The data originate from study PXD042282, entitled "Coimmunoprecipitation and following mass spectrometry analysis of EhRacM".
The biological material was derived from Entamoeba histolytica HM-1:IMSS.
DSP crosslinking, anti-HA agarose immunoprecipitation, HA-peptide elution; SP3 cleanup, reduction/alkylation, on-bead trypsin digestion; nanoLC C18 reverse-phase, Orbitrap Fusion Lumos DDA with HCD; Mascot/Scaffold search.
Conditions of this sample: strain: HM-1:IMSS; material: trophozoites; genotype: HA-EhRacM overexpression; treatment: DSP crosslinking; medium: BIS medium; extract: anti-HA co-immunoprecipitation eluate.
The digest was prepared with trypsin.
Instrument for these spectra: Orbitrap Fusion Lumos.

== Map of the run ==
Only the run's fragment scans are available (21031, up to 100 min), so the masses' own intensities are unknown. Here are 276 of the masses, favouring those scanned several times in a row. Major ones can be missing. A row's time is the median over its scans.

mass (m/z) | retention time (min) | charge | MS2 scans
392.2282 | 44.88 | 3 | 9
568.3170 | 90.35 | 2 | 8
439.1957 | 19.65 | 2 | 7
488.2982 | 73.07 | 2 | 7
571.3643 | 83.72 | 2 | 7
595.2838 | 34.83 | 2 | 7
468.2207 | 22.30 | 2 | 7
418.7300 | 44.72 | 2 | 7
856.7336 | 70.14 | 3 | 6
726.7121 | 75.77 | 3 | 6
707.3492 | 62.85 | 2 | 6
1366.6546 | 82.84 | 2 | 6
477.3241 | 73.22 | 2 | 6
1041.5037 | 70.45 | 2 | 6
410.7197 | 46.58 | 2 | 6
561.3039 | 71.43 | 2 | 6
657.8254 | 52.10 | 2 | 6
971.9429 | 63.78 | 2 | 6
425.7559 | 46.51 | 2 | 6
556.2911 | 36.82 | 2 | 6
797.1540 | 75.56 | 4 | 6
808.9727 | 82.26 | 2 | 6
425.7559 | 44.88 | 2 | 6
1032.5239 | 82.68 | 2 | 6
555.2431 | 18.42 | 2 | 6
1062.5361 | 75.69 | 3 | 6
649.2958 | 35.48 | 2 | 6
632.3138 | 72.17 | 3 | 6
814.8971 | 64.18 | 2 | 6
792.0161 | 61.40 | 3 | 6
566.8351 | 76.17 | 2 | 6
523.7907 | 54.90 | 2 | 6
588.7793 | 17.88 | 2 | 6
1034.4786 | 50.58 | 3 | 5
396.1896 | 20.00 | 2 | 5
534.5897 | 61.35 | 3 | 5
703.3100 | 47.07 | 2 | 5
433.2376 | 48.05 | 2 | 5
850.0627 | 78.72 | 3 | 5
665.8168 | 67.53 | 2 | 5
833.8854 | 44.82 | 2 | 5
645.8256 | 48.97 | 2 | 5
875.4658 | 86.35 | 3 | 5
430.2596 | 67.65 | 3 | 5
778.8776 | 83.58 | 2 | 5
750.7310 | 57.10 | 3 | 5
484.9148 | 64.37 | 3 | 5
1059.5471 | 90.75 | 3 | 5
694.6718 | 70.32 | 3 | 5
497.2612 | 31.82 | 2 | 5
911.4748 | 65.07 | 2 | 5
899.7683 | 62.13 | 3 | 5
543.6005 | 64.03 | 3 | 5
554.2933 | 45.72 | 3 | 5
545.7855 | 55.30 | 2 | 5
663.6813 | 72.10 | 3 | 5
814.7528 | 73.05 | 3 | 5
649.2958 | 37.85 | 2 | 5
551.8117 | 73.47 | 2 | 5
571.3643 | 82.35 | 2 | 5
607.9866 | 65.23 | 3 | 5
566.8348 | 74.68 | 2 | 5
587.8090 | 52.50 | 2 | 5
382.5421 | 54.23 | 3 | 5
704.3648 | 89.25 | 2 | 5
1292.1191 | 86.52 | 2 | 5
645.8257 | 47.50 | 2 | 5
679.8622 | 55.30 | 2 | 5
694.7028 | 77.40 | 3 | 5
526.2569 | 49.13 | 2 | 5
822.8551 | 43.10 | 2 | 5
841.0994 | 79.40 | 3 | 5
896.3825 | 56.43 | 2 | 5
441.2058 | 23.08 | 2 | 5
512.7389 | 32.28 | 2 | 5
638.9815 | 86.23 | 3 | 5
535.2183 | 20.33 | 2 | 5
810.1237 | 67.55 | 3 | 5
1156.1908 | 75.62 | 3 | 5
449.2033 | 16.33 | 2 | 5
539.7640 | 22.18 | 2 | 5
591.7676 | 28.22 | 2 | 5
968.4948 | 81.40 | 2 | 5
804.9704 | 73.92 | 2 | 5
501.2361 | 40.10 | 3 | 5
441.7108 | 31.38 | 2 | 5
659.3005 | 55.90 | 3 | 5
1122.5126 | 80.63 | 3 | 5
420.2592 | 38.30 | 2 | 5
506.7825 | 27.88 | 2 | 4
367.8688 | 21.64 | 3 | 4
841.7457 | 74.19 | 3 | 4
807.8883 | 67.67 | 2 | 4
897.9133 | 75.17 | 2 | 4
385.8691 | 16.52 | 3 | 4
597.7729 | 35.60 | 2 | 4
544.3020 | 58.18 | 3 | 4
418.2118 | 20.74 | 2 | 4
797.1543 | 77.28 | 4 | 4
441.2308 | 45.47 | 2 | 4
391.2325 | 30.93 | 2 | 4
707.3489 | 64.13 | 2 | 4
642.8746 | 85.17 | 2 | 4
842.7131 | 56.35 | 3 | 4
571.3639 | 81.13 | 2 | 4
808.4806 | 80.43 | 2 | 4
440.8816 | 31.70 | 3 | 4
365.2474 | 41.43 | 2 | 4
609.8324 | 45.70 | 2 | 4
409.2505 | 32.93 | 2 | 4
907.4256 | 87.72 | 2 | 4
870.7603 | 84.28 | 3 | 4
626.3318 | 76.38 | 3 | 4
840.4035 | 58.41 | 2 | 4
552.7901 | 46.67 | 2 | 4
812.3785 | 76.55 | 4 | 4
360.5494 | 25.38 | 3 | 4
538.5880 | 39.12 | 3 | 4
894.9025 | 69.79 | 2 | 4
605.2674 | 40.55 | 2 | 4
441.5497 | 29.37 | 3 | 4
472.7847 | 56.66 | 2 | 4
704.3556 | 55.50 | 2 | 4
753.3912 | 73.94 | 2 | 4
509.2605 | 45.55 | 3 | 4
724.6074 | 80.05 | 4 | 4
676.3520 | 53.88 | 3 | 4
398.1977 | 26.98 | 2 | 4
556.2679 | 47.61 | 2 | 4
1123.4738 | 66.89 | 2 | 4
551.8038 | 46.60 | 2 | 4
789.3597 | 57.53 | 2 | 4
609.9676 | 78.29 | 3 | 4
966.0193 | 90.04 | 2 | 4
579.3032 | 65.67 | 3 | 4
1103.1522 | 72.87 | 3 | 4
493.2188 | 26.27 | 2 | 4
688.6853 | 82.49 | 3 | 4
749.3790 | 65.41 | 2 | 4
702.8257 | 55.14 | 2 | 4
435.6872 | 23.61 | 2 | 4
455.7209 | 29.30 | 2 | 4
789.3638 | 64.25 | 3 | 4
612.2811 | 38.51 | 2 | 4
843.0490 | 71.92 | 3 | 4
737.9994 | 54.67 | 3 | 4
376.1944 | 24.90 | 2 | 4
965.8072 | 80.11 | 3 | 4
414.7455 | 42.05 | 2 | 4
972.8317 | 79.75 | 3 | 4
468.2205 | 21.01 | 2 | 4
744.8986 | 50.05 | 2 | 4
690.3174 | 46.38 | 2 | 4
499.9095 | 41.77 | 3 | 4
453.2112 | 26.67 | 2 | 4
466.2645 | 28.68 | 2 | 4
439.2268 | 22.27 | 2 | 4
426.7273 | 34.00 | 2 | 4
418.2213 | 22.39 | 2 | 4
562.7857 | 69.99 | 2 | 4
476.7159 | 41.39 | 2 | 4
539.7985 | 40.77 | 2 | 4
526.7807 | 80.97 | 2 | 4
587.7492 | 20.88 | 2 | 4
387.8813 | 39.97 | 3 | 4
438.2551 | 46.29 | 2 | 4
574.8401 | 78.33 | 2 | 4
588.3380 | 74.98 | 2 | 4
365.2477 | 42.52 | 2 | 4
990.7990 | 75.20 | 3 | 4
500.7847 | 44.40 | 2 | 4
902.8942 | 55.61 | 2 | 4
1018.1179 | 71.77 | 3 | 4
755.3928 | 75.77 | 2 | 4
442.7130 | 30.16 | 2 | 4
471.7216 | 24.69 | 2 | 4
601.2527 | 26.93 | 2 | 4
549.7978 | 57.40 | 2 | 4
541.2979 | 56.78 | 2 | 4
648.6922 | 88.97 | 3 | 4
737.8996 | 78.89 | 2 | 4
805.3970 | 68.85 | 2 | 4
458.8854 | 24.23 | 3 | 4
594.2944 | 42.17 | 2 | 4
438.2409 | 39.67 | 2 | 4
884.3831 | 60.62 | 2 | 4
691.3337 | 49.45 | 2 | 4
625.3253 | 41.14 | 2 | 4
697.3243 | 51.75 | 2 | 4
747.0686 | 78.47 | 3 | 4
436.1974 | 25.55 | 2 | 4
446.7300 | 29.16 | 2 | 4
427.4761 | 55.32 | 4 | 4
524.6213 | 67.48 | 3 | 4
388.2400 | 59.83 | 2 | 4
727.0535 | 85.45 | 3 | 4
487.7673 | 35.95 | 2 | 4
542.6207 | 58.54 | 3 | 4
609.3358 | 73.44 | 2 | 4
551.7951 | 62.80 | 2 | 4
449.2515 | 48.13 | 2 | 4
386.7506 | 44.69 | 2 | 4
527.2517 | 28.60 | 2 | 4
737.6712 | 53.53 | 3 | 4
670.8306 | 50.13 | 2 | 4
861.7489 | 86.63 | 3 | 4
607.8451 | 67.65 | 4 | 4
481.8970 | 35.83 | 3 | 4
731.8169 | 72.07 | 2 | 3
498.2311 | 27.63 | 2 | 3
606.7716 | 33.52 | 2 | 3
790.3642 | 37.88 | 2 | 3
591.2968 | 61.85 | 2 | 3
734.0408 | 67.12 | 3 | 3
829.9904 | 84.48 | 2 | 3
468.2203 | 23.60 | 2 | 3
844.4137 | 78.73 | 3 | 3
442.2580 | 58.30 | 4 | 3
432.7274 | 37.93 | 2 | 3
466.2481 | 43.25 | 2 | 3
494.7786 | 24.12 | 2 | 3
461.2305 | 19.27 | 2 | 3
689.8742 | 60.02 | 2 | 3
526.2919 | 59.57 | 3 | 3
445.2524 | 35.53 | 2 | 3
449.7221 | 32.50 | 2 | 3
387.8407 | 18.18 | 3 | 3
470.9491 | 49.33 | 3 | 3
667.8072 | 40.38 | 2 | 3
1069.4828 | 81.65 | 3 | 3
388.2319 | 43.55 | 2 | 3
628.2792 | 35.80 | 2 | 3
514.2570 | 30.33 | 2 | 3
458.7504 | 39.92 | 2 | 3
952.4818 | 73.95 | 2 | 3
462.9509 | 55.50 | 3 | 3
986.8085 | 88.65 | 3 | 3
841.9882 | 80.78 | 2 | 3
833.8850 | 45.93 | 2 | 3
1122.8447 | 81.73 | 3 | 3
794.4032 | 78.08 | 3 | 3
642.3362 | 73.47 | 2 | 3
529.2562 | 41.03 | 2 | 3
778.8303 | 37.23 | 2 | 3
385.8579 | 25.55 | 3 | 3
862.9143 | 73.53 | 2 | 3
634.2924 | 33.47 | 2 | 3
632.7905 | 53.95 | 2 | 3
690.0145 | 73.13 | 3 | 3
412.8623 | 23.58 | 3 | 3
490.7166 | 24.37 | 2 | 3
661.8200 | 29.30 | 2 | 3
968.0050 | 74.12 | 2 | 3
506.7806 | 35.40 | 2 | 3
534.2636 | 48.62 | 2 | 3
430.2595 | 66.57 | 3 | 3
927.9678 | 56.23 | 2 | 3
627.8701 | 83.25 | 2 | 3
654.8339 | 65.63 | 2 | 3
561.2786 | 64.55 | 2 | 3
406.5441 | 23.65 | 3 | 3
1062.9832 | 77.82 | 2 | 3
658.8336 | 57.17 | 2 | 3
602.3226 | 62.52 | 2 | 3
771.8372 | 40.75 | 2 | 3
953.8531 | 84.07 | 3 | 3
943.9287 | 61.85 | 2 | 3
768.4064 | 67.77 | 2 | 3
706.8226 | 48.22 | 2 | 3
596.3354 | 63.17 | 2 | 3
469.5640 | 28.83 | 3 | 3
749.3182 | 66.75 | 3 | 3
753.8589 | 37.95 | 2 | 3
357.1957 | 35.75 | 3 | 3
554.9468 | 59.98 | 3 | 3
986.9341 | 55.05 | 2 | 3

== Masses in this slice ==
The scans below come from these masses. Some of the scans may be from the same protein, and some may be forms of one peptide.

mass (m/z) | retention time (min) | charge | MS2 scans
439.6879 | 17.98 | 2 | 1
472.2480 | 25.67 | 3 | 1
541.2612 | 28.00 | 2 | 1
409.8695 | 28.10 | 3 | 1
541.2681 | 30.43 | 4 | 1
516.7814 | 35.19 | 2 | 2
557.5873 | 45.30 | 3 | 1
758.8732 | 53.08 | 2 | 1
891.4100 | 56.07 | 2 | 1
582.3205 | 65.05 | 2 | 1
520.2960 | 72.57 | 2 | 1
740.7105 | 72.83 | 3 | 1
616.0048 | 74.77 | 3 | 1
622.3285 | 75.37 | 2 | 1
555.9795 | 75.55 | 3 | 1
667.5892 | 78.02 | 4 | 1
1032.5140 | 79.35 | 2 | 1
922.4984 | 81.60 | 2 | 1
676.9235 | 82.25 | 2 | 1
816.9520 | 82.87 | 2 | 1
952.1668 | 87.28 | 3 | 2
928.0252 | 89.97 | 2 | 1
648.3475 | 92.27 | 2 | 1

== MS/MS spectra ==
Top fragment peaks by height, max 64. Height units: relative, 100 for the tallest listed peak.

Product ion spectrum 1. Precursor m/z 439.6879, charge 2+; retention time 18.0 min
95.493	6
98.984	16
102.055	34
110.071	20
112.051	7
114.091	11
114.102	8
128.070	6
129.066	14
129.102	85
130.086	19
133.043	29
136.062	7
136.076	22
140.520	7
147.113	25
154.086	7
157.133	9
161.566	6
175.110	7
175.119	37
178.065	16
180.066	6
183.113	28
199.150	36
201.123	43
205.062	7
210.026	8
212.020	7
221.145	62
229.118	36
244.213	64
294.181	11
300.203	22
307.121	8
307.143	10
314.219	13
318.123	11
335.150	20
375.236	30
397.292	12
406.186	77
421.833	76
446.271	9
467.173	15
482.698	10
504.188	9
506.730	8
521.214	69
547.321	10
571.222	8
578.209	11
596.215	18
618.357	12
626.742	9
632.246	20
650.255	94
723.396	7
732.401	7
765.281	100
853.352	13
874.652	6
Peak identities: 129.10 (y1-H2O), 130.09 (y1-NH3), 133.04 (immonium C(cam)), 147.11 (y1), 307.14 (y2), 765.28 (y6)
What it could be:
1. INNDDC[Carbamidomethyl]K - about even

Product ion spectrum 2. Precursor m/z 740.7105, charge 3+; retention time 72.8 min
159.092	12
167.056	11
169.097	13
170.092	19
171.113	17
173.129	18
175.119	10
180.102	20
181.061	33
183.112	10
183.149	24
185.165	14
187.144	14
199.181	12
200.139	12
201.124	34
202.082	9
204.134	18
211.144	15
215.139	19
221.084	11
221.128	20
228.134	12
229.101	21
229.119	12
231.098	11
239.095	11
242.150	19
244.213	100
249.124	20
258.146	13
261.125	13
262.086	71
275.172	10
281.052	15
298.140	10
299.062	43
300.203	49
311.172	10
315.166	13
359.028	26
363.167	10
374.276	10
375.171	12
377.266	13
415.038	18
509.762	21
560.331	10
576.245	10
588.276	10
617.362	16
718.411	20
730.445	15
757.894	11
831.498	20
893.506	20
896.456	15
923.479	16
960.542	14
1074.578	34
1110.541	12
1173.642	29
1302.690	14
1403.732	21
Peak identities: 262.09 (b2), 311.17 (b3-CH4SO), 315.17 (internal INS), 374.28 (y3), 375.17 (b3), 576.25 (b5), 617.36 (y5), 718.41 (y6), 757.89 (y13-NH3^2+), 831.50 (y7), 923.48 (y16^2+), 960.54 (y8), 1074.58 (y9), 1173.64 (y10), 1302.69 (y11), 1403.73 (y12)
What it could be:
1. NM[Oxidation]INSLQTEVNELTNEVKK - almost certain

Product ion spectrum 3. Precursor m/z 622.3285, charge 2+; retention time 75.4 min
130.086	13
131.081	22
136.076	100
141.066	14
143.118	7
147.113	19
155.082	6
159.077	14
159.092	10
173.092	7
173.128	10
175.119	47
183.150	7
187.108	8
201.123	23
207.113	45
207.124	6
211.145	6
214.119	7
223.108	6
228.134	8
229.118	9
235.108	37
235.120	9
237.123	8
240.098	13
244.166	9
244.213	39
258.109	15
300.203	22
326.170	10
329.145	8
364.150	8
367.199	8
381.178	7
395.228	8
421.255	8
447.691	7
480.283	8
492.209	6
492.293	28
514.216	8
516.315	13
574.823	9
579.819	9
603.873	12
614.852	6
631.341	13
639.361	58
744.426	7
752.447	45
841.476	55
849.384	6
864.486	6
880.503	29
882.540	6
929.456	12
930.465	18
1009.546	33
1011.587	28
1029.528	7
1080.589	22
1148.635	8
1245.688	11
Peak identities: 136.08 (immonium Y), 175.12 (y1), 207.11 (a2), 235.11 (b2), 240.10 (internal EQ-H2O), 258.11 (internal EQ), 329.15 (internal AEQ), 364.15 (b3), 421.26 (y3), 492.21 (b4), 492.29 (y4), 639.36 (y5), 752.45 (y6), 880.50 (y7), 1009.55 (y8), 1080.59 (y9)
What it could be:
1. YAEQLFAFVR - almost certain
Likely also present: GTEDFAPHGIPLDLLDR (3+), giving 159.08 (b2), 516.32 (y4), 631.34 (y5), 744.43 (y6), 841.48 (y7), 1011.59 (y9), 1148.64 (y10), 1245.69 (y11)

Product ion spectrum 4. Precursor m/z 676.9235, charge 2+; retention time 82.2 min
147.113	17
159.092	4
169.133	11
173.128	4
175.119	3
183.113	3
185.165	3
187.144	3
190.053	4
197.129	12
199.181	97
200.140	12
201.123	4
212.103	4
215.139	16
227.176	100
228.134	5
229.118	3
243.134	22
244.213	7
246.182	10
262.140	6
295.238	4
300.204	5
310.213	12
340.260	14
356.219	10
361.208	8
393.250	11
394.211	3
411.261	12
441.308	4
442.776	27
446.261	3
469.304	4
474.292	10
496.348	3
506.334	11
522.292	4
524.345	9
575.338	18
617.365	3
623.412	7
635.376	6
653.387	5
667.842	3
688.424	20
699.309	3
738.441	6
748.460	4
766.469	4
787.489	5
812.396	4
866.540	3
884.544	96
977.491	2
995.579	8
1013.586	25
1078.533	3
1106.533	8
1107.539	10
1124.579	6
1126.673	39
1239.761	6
Peak identities: 147.11 (y1), 169.13 (internal PV-CO), 187.14 (internal LT-CO), 197.13 (internal PV), 199.18 (a2), 215.14 (internal LT), 227.18 (b2), 243.13 (internal LE), 262.14 (y2), 310.21 (internal PVL), 340.26 (b3), 356.22 (internal LLE), 361.21 (y3), 411.26 (internal PVLT), 441.31 (a4), 442.78 (y8^2+), 469.30 (b4), 474.29 (y4), 524.35 (internal PVLTI), 575.34 (y5), 623.41 (internal PVLTIV), 688.42 (y6), 787.49 (y7), 866.54 (y8-H2O), 884.54 (y8), 995.58 (y9-H2O), 1013.59 (y9), 1126.67 (y10), 1239.76 (y11)
What it could be:
1. ILLEPVLTIVDK - almost certain

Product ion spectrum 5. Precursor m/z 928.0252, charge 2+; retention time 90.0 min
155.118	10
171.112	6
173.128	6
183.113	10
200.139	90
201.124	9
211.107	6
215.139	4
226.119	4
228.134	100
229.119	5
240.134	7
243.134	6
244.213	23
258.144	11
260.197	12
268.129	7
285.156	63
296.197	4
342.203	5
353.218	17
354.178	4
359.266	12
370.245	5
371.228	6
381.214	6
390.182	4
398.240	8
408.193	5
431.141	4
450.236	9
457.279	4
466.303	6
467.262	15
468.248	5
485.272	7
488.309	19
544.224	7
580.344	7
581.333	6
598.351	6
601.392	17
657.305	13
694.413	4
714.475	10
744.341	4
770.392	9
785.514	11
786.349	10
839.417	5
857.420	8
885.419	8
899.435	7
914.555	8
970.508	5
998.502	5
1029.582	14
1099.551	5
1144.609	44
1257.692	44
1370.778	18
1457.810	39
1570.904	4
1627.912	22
Peak identities: 171.11 (internal IG), 173.13 (internal LS-CO), 183.11 (internal LS-H2O), 200.14 (a2), 201.12 (internal LS), 211.11 (b2-NH3), 215.14 (internal LE-CO), 228.13 (b2), 229.12 (internal LD), 240.13 (internal GLS-H2O), 243.13 (internal LE), 258.14 (internal GLS), 260.20 (y2), 268.13 (b3-NH3), 285.16 (b3), 342.20 (internal LLD), 359.27 (y3), 370.25 (a4), 371.23 (internal IGLS), 381.21 (b4-NH3), 398.24 (b4), 431.14 (internal DDEA), 457.28 (a5), 467.26 (b5-H2O), 468.25 (b5-NH3), 485.27 (b5), 488.31 (y4), 580.34 (b6-H2O), 581.33 (b6-NH3), 598.35 (b6), 601.39 (y5), 694.41 (b7-NH3), 714.48 (y6), 785.51 (y7), 914.56 (y8), 1029.58 (y9), 1144.61 (y10), 1257.69 (y11), 1370.78 (y12), 1457.81 (y13), 1570.90 (y14), 1627.91 (y15)
What it could be:
1. NIGLSLLDDEALLEVIK - almost certain

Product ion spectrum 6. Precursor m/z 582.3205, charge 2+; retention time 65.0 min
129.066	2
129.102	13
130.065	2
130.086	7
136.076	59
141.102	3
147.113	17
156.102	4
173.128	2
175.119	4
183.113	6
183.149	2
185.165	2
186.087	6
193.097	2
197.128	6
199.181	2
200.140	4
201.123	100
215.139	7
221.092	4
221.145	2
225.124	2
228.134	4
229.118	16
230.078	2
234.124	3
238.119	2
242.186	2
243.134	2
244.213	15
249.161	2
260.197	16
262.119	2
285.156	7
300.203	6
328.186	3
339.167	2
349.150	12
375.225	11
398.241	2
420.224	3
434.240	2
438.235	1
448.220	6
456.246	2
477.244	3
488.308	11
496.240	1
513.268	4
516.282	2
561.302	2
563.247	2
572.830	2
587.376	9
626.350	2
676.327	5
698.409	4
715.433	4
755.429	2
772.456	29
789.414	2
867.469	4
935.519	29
Peak identities: 129.10 (y1-H2O), 130.09 (y1-NH3), 136.08 (immonium Y), 147.11 (y1), 186.09 (internal GQ), 193.10 (internal YG-CO), 200.14 (internal QV-CO), 201.12 (a2), 221.09 (internal YG), 228.13 (internal QV), 229.12 (b2), 242.19 (y2-H2O), 260.20 (y2), 285.16 (internal GQV), 328.19 (internal VID), 349.15 (internal YGQ), 375.23 (y3), 398.24 (internal GQVI), 448.22 (internal YGQV), 456.25 (internal QVID), 488.31 (y4), 587.38 (y5), 676.33 (b6), 698.41 (y6-NH3), 715.43 (y6), 755.43 (y7-NH3), 772.46 (y7), 789.41 (b7), 935.52 (y8)
What it could be:
1. DIYGQVIDIK - almost certain

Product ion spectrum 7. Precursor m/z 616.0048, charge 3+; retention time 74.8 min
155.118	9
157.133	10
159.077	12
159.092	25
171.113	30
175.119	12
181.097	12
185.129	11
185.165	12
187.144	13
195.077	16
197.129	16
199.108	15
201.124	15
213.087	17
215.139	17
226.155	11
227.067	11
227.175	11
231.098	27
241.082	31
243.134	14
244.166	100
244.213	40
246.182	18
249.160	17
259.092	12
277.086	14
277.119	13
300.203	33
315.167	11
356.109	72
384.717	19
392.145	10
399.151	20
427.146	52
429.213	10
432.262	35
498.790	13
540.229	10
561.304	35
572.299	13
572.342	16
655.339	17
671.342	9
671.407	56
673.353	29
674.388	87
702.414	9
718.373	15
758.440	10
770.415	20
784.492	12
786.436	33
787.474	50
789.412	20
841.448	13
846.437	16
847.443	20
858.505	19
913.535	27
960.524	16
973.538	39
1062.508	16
Peak identities: 226.16 (y2-H2O), 244.17 (y2), 315.17 (internal VNT), 384.72 (b7-H2O^2+), 572.30 (b5), 572.34 (y5), 655.34 (b6-H2O), 671.41 (y6), 673.35 (b6), 758.44 (a7), 784.49 (y7), 786.44 (b7), 841.45 (b15-H2O^2+), 913.54 (y8), 1062.51 (b9)
What it could be:
1. KNETVTLM[Oxidation]EIVNTLPK - almost certain

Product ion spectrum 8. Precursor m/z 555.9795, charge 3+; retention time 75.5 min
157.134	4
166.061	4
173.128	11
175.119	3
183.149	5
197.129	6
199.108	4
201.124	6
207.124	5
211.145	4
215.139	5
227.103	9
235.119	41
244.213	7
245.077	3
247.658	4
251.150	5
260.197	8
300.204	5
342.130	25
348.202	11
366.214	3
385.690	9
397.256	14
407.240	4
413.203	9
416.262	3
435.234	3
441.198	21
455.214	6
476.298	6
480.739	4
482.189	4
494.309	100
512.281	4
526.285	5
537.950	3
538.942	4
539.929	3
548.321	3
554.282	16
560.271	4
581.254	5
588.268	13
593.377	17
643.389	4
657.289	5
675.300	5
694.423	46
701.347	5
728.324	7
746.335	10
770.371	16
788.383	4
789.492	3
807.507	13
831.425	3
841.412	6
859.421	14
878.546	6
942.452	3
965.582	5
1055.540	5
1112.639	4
Peak identities: 173.13 (internal TV-CO), 183.15 (a2), 197.13 (internal VP), 199.11 (internal PE-CO), 201.12 (internal TV), 207.12 (internal PH-CO), 211.15 (b2), 215.14 (internal LT), 227.10 (internal PE), 235.12 (internal PH), 245.08 (internal ED), 247.66 (y4^2+), 251.15 (internal HL), 260.20 (y2), 342.13 (internal PED), 348.20 (internal PHL), 397.26 (y3), 435.23 (internal TVPH), 441.20 (internal PEDV), 455.21 (b4), 476.30 (y4-H2O), 494.31 (y4), 526.29 (a5), 554.28 (b5), 588.27 (internal PEDVF), 593.38 (y5), 675.30 (internal PEDVFS), 694.42 (y6), 701.35 (b6), 770.37 (b7-H2O), 788.38 (b7), 789.49 (y7-H2O), 807.51 (y7), 831.43 (a8), 841.41 (b8-H2O), 859.42 (b8), 878.55 (y8), 965.58 (y9), 1055.54 (b10-H2O), 1112.64 (y10)
What it could be:
1. IPEDVFSALTVPHLK - almost certain

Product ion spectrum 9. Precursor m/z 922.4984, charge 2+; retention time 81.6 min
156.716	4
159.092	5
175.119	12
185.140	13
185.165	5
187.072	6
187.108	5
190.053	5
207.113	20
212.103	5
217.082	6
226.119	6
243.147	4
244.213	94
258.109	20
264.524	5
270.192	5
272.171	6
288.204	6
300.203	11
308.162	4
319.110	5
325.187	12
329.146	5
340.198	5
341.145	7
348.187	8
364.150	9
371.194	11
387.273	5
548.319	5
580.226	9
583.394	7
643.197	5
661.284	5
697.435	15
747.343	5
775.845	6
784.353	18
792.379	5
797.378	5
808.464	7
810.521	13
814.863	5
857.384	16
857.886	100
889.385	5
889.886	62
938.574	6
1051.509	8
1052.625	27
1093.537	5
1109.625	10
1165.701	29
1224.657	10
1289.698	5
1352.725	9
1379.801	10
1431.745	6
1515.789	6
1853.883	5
Peak identities: 175.12 (y1), 217.08 (b2), 270.19 (y2-H2O), 288.20 (y2), 325.19 (internal INP), 364.15 (internal DTF), 387.27 (y3), 580.23 (b5), 583.39 (y5), 661.28 (b6-H2O), 697.44 (y6), 792.38 (b7), 810.52 (y7), 938.57 (y8), 1052.63 (y9), 1165.70 (y10), 1379.80 (y12)
What it could be:
1. TDTFDVLNQINPVVIR - almost certain

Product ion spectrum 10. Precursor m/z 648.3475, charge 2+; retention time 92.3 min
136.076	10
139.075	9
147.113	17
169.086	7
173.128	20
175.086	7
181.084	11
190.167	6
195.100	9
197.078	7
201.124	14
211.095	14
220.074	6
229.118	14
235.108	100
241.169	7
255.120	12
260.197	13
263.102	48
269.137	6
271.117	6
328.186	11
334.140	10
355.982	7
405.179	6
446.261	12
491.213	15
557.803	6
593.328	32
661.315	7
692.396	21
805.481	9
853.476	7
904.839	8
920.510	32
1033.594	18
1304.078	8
Peak identities: 147.11 (y1), 201.12 (internal LD-CO), 229.12 (internal LD), 235.11 (a2), 260.20 (y2), 263.10 (b2), 328.19 (internal DLV), 334.14 (internal FGE), 446.26 (y4), 491.21 (b4), 593.33 (y5), 692.40 (y6), 805.48 (y7), 920.51 (y8), 1033.59 (y9)
What it could be:
1. DFLDLVFGEIK - almost certain

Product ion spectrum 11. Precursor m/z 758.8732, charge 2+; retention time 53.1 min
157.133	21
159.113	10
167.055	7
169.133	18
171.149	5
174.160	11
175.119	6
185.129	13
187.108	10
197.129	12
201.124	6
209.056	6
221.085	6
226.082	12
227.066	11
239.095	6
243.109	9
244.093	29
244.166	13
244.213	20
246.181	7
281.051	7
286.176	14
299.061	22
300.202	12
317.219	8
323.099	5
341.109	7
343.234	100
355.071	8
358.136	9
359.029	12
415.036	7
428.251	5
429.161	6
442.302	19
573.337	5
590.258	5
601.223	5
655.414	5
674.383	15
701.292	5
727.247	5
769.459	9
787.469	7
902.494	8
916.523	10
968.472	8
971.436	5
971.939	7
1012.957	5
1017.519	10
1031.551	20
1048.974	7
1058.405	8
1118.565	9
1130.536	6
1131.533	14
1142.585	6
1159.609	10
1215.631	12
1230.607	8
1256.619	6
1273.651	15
Peak identities: 169.13 (internal VP-CO), 197.13 (internal VP), 226.08 (b2-H2O), 227.07 (b2-NH3), 243.11 (internal QN), 244.09 (b2), 246.18 (y2), 341.11 (b3-NH3), 343.23 (y3), 358.14 (b3), 442.30 (y4), 601.22 (b5), 655.41 (y6), 769.46 (y7), 916.52 (y8), 1031.55 (y9), 1142.59 (y10-NH3), 1159.61 (y10), 1256.62 (y11-NH3), 1273.65 (y11)
What it could be:
1. DQNQDFNNVVPVK - almost certain

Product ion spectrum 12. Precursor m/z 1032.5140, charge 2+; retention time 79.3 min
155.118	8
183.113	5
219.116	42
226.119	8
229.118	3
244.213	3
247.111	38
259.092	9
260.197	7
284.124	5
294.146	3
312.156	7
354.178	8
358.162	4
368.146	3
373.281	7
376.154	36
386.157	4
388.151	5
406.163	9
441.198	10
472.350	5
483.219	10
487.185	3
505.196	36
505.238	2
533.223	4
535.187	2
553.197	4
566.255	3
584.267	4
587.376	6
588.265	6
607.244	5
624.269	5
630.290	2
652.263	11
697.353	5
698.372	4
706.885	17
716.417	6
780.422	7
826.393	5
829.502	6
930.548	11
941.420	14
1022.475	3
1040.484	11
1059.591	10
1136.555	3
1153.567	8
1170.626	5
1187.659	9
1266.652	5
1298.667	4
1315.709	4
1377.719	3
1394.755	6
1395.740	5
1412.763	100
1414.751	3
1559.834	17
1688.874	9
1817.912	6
Peak identities: 183.11 (b2-CH4SO), 219.12 (a2), 226.12 (internal PQ), 229.12 (internal VE), 247.11 (b2), 259.09 (internal EE), 260.20 (y2), 312.16 (b3-CH4SO), 354.18 (internal PQQ), 358.16 (internal VEE), 373.28 (y3), 376.15 (b3), 388.15 (internal EEF-H2O), 406.16 (internal EEF), 441.20 (b4-CH4SO), 472.35 (y4), 483.22 (internal PQQE), 487.19 (b4-H2O), 505.20 (b4), 584.27 (internal PQQET), 587.38 (y5), 588.27 (b5-CH4SO), 624.27 (a5), 652.26 (b5), 697.35 (internal PQQETL), 698.37 (y12-NH3^2+), 706.89 (y12^2+), 716.42 (y6), 780.42 (y13^2+), 829.50 (y7), 930.55 (y8), 1059.59 (y9), 1170.63 (y10-NH3), 1187.66 (y10), 1315.71 (y11), 1394.76 (y12-H2O), 1395.74 (y12-NH3), 1412.76 (y12), 1559.83 (y13), 1688.87 (y14), 1817.91 (y15)
What it could be:
1. M[Oxidation]VEEFPQQETLEDVLLK - almost certain

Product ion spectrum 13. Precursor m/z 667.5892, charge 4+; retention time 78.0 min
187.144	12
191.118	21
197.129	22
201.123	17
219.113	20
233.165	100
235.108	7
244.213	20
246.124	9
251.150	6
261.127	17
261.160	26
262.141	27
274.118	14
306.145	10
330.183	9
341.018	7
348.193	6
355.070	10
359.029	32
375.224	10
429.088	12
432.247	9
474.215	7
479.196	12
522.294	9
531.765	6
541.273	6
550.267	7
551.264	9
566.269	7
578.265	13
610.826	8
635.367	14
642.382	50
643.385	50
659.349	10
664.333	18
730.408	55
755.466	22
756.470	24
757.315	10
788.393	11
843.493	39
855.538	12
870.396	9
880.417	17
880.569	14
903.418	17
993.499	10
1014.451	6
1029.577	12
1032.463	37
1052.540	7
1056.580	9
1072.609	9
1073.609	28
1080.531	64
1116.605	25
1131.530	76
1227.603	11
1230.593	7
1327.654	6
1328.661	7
Peak identities: 233.17 (a2), 261.16 (b2), 262.14 (y2), 330.18 (y5^2+), 348.19 (b3), 375.22 (y3), 522.29 (y4), 566.27 (y9^2+), 659.35 (y5), 664.33 (y11^2+), 788.39 (y6), 903.42 (y7), 1014.45 (y8-H2O), 1032.46 (y8), 1131.53 (y9), 1230.59 (y10), 1327.65 (y11), 1328.66 (y11 iso1)
What it could be:
1. LFSLTDIHLEGNPVVEDEHFIDK - almost certain

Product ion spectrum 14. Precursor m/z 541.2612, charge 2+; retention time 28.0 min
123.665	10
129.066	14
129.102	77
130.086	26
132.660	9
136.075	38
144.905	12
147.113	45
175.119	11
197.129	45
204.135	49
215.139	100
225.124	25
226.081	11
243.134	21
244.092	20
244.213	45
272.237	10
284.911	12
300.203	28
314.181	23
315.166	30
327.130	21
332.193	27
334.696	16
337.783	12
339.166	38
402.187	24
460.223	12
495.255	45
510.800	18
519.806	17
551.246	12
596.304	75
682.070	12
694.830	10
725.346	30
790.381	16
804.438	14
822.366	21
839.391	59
Peak identities: 129.10 (y1-H2O), 130.09 (y1-NH3), 136.08 (immonium Y), 147.11 (y1), 204.14 (y2), 215.14 (a2), 225.12 (b2-H2O), 226.08 (internal NE-H2O), 243.13 (b2), 244.09 (internal NE), 314.18 (y3-H2O), 315.17 (y3-NH3), 332.19 (y3), 339.17 (b3-H2O), 495.26 (y4), 596.30 (y5), 725.35 (y6), 822.37 (y7-NH3), 839.39 (y7)
What it could be:
1. ELNETYQGK - almost certain

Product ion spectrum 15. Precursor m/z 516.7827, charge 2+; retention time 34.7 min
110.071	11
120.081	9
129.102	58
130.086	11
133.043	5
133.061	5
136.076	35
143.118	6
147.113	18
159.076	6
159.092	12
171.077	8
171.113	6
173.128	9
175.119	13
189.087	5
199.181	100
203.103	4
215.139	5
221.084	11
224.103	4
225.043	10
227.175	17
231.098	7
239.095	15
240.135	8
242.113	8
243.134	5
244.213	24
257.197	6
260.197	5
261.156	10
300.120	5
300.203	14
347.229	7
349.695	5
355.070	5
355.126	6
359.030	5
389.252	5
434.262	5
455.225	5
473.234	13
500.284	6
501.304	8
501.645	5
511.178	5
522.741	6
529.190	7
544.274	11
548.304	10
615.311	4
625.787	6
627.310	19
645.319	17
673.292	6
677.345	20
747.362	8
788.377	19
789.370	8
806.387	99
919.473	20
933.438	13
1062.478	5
Peak identities: 129.10 (y1-H2O), 130.09 (y1-NH3), 147.11 (y1), 199.18 (a2), 215.14 (internal IE-CO), 227.18 (b2), 243.13 (internal IE), 260.20 (y2), 347.23 (y3), 434.26 (y4), 548.30 (y5), 677.35 (y6), 788.38 (y7-H2O), 806.39 (y7), 919.47 (y8)
What it could be:
1. LIEENSSLK - almost certain

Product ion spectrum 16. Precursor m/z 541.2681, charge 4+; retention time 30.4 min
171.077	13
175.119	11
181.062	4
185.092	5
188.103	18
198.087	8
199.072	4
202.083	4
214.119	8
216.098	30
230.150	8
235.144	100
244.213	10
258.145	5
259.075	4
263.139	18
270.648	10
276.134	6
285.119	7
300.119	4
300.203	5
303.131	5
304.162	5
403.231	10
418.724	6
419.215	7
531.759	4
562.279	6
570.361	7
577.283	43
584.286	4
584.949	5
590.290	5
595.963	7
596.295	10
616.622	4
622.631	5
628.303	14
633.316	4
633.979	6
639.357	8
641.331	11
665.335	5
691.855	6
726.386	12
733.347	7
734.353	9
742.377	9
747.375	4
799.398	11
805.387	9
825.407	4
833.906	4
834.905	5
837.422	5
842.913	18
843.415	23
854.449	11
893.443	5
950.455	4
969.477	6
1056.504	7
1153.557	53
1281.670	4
Peak identities: 175.12 (y1), 185.09 (internal PS), 188.10 (internal NT-CO), 198.09 (internal NT-H2O), 202.08 (internal SN), 214.12 (internal VN), 216.10 (internal NT), 230.15 (internal TK), 235.14 (a2), 263.14 (b2), 270.65 (y4^2+), 285.12 (internal NTS-H2O), 300.12 (internal PSD), 303.13 (internal NTS), 304.16 (y2), 403.23 (y3), 418.72 (y7-H2O^2+), 419.22 (y7-NH3^2+), 562.28 (y15^3+), 577.28 (y10^2+), 595.96 (y16^3+), 596.30 (y16^3+ iso1), 633.98 (y17^3+), 639.36 (y5), 641.33 (y11^2+), 691.86 (y12^2+), 726.39 (y6), 742.38 (y13^2+), 799.40 (y14^2+), 833.91 (y15-H2O^2+), 837.42 (y7-NH3), 842.91 (y15^2+), 843.42 (y15^2+ iso1), 854.45 (y7), 893.44 (y16^2+), 950.46 (y17^2+), 969.48 (y8), 1056.50 (y9), 1153.56 (y10), 1281.67 (y11)
What it could be:
1. YVNTSNTTKPSDQSVHVER - almost certain

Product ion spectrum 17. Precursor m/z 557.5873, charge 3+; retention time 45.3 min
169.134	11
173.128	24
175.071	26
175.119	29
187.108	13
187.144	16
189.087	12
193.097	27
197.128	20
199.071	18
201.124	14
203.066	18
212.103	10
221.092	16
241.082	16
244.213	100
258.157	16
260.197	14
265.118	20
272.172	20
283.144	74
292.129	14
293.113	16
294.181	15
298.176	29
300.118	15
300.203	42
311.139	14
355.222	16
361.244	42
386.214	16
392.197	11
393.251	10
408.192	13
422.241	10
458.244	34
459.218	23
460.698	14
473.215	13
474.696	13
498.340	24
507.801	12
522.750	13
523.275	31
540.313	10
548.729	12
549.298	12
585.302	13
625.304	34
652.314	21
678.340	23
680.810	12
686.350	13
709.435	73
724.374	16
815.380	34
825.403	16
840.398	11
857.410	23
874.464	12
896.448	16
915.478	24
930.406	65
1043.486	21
Peak identities: 175.12 (y1), 272.17 (y2), 283.14 (a2), 311.14 (b2), 386.21 (y3), 408.19 (y6^2+), 523.28 (y4), 652.31 (y5), 680.81 (y11^2+), 815.38 (y6), 930.41 (y7), 1043.49 (y8)
What it could be:
1. FYESTIDYEHNPR - almost certain

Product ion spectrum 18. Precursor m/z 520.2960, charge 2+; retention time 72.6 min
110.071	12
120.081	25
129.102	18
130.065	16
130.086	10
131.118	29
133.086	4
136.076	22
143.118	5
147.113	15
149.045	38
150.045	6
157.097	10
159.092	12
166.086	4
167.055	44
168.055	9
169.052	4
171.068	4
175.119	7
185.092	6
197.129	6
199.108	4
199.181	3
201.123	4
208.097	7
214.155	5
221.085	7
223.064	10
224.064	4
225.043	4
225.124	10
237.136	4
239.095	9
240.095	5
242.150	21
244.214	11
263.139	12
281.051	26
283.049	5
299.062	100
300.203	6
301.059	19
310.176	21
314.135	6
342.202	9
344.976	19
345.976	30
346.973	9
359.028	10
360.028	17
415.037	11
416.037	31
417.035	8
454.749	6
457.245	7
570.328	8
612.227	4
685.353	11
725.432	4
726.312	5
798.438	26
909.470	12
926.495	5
Peak identities: 120.08 (immonium F), 129.10 (y1-H2O), 130.09 (y1-NH3), 136.08 (immonium Y), 147.11 (y1), 214.16 (a2), 225.12 (b2-NH3), 242.15 (b2), 310.18 (y2), 342.20 (internal LDL), 454.75 (y7-H2O^2+), 457.25 (y3), 570.33 (y4), 685.35 (y5), 798.44 (y6), 909.47 (y7-NH3), 926.50 (y7)
What it could be:
1. LQLDLFYK - almost certain

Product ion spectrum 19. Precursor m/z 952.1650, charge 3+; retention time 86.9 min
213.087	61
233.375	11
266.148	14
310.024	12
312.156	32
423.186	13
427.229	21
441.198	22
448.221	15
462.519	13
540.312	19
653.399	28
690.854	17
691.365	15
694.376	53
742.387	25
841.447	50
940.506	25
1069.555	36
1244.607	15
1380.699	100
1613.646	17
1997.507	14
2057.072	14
Peak identities: 213.09 (internal PD), 312.16 (internal VPD), 427.23 (b4), 441.20 (internal PDVE), 540.31 (b5), 653.40 (b6), 690.85 (y12^2+), 694.38 (y6), 841.45 (y7), 940.51 (y8), 1069.56 (y9), 1244.61 (b11-H2O), 1380.70 (y12)
What it could be:
1. INQALIETEYSLVPDVEVFPYSTVK - highly likely

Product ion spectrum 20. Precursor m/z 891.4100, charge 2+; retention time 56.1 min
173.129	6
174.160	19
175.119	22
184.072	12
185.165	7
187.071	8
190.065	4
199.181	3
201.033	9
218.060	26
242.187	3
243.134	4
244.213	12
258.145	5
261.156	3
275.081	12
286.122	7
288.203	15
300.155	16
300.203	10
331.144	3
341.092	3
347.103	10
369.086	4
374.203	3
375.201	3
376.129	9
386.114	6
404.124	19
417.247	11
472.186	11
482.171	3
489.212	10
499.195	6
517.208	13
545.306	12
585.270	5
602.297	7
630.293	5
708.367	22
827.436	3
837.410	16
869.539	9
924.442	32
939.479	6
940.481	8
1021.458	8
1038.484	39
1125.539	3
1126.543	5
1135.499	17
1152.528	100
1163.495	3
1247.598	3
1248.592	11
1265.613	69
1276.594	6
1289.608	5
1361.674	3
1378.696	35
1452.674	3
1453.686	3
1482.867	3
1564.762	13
Peak identities: 175.12 (y1), 187.07 (internal GE), 190.07 (a2), 218.06 (b2), 243.13 (internal EL), 275.08 (b3), 288.20 (y2), 300.16 (internal GEL), 347.10 (internal C[Carbamidomethyl]GE), 376.13 (a4), 386.11 (b4-H2O), 404.12 (b4), 417.25 (y3), 489.21 (a5), 499.20 (b5-H2O), 517.21 (b5), 545.31 (y4), 602.30 (a6), 630.29 (b6), 708.37 (y5), 837.41 (y6), 924.44 (y7), 1021.46 (y8-NH3), 1038.48 (y8), 1135.50 (y9-NH3), 1152.53 (y9), 1247.60 (y10-H2O), 1248.59 (y10-NH3), 1265.61 (y10), 1361.67 (y11-NH3), 1378.70 (y11), 1564.76 (y13)
What it could be:
1. GC[Carbamidomethyl]GELLNNSEYQEIR - almost certain

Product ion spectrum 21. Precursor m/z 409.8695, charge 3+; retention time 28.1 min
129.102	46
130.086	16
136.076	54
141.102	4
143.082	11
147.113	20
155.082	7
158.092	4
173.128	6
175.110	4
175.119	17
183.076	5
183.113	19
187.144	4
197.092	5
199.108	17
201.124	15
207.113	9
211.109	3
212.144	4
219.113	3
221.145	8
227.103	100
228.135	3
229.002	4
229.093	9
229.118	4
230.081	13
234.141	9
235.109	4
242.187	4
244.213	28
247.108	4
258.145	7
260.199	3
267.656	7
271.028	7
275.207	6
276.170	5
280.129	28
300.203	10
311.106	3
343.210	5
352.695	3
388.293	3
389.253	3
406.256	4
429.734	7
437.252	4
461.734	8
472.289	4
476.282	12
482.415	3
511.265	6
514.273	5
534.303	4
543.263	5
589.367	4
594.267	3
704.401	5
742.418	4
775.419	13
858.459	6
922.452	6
Peak identities: 129.10 (y1-H2O), 130.09 (y1-NH3), 136.08 (immonium Y), 143.08 (b2), 147.11 (y1), 275.21 (y2), 388.29 (y3), 429.73 (y7-CH4SO^2+), 461.73 (y7^2+), 511.27 (y8-CH4SO^2+), 543.26 (y8^2+), 775.42 (y6), 858.46 (y7-CH4SO), 922.45 (y7)
What it could be:
1. AAYM[Oxidation]EEELKK - almost certain

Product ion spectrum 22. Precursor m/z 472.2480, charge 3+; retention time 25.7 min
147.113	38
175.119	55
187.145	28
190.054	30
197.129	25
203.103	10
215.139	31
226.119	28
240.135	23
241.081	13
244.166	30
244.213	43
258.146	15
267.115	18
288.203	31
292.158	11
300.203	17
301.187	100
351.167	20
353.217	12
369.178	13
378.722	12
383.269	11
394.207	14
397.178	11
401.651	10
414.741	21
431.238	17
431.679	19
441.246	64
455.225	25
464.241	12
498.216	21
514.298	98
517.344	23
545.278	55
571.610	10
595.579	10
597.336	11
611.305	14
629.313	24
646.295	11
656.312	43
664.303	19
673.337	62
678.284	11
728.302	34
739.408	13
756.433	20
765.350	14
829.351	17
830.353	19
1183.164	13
Peak identities: 175.12 (y1), 240.14 (b2-H2O), 258.15 (b2), 369.18 (b3-H2O), 431.24 (y3), 498.22 (b4-H2O), 545.28 (y4), 611.31 (b5-H2O), 629.31 (b5), 656.31 (y5-NH3), 673.34 (y5)
What it could be:
1. EKEEIIQNQQR - almost certain

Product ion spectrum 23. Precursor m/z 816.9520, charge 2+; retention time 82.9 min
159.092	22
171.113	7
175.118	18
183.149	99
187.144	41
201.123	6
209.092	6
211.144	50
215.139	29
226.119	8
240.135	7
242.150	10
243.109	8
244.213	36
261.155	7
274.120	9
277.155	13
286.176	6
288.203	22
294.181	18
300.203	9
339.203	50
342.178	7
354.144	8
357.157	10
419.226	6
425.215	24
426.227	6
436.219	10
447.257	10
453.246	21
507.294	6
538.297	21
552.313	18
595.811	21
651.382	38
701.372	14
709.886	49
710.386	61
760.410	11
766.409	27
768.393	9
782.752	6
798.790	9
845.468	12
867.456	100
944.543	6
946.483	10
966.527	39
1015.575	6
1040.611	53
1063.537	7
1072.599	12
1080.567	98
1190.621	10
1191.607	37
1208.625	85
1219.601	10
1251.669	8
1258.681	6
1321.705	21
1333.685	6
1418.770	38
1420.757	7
Peak identities: 175.12 (y1), 183.15 (internal PI-CO), 187.14 (a2), 201.12 (internal VT), 211.14 (internal PI), 215.14 (b2), 242.15 (internal IQ), 243.11 (internal QN), 294.18 (b3-H2O), 339.20 (internal PIQ), 342.18 (internal QNV), 425.22 (y3), 453.25 (internal PIQN), 538.30 (y4), 552.31 (internal PIQNV), 595.81 (y10-H2O^2+), 651.38 (y5), 701.37 (y12-NH3^2+), 709.89 (y12^2+), 710.39 (y12^2+ iso1), 760.41 (y13^2+), 766.41 (y6), 867.46 (y7), 966.53 (y8), 1063.54 (y9-NH3), 1080.57 (y9), 1190.62 (y10-H2O), 1191.61 (y10-NH3), 1208.63 (y10), 1321.71 (y11), 1418.77 (y12)
What it could be:
1. LTPIQNVTDILSYR - almost certain

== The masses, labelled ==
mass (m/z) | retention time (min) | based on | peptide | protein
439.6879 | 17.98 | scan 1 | INNDDC[Carbamidomethyl]K (only a guess) | Dedicator of cytokinesis protein (C4M3G6), if the peptide is right
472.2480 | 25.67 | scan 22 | EKEEIIQNQQR | Uncharacterized protein (C4M464)
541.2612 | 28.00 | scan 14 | ELNETYQGK | Uncharacterized protein (C4M464)
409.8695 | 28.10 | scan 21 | AAYM[Oxidation]EEELKK | Uncharacterized protein (C4M464)
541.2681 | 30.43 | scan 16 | YVNTSNTTKPSDQSVHVER | Leucine-rich repeat containing protein (C4M017)
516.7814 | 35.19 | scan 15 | LIEENSSLK | Uncharacterized protein (C4M464)
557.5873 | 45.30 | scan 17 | FYESTIDYEHNPR | Dedicator of cytokinesis protein (C4M3G6)
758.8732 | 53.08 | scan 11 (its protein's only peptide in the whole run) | DQNQDFNNVVPVK | PB1 domain-containing protein (C4LS90) (rests on one peptide)
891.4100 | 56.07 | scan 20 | GC[Carbamidomethyl]GELLNNSEYQEIR | Paxillin, putative (C4LTU2)
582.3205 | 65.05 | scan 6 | DIYGQVIDIK | Paxillin, putative (C4LTU2)
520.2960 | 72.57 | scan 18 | LQLDLFYK | Leucine-rich repeat containing protein (C4M017)
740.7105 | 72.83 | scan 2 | NM[Oxidation]INSLQTEVNELTNEVKK | Uncharacterized protein (C4M464)
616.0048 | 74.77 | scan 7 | KNETVTLM[Oxidation]EIVNTLPK | Uncharacterized protein (C4LV89)
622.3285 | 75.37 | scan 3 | YAEQLFAFVR | Dedicator of cytokinesis protein (C4M3G6)
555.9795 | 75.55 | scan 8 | IPEDVFSALTVPHLK | Leucine-rich repeat containing protein (C4M017)
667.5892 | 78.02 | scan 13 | LFSLTDIHLEGNPVVEDEHFIDK | Leucine-rich repeat containing protein (C4M017)
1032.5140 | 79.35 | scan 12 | M[Oxidation]VEEFPQQETLEDVLLK | Uncharacterized protein (C4LV89)
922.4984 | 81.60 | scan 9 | TDTFDVLNQINPVVIR | Dedicator of cytokinesis protein (C4M3G6)
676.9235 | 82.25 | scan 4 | ILLEPVLTIVDK | Dedicator of cytokinesis protein (C4M3G6)
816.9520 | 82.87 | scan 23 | LTPIQNVTDILSYR | Dedicator of cytokinesis protein (C4M3G6)
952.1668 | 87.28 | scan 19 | INQALIETEYSLVPDVEVFPYSTVK | Leucine-rich repeat containing protein (C4M017)
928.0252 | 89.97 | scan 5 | NIGLSLLDDEALLEVIK | Leucine-rich repeat containing protein (C4M017)
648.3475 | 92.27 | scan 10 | DFLDLVFGEIK | Dedicator of cytokinesis protein (C4M3G6)

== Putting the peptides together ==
- Scans 2, 14, 15, 21 and 22: 5 peptides of Uncharacterized protein (EHI_140150, C4M464). These scans cover residues 83-91, 139-148, 228-236, 420-430 and 506-524 of its 605 residues.
- Scans 3, 4, 9, 10, 17 and 23: 6 peptides of Dedicator of cytokinesis protein (EHI_017610, C4M3G6). These scans cover residues 11-21, 352-367, 782-793, 1312-1321, 2135-2147 and 2426-2439 of its 2566 residues. Scan 1 may belong here too.
- Scans 5, 8, 13, 16, 18 and 19: 6 peptides of Leucine-rich repeat containing protein (EHI_134680, C4M017). These scans cover residues 24-31, 166-180, 266-288, 316-334, 336-352 and 384-408 of its 537 residues.
- Scans 6 and 20: 2 peptides of Paxillin, putative (EHI_050720, C4LTU2). These scans cover residues 34-48 and 74-83 of its 251 residues.
- Scans 7 and 12: 2 peptides of Uncharacterized protein (EHI_183160, C4LV89). These scans cover residues 106-122 and 195-210 of its 276 residues.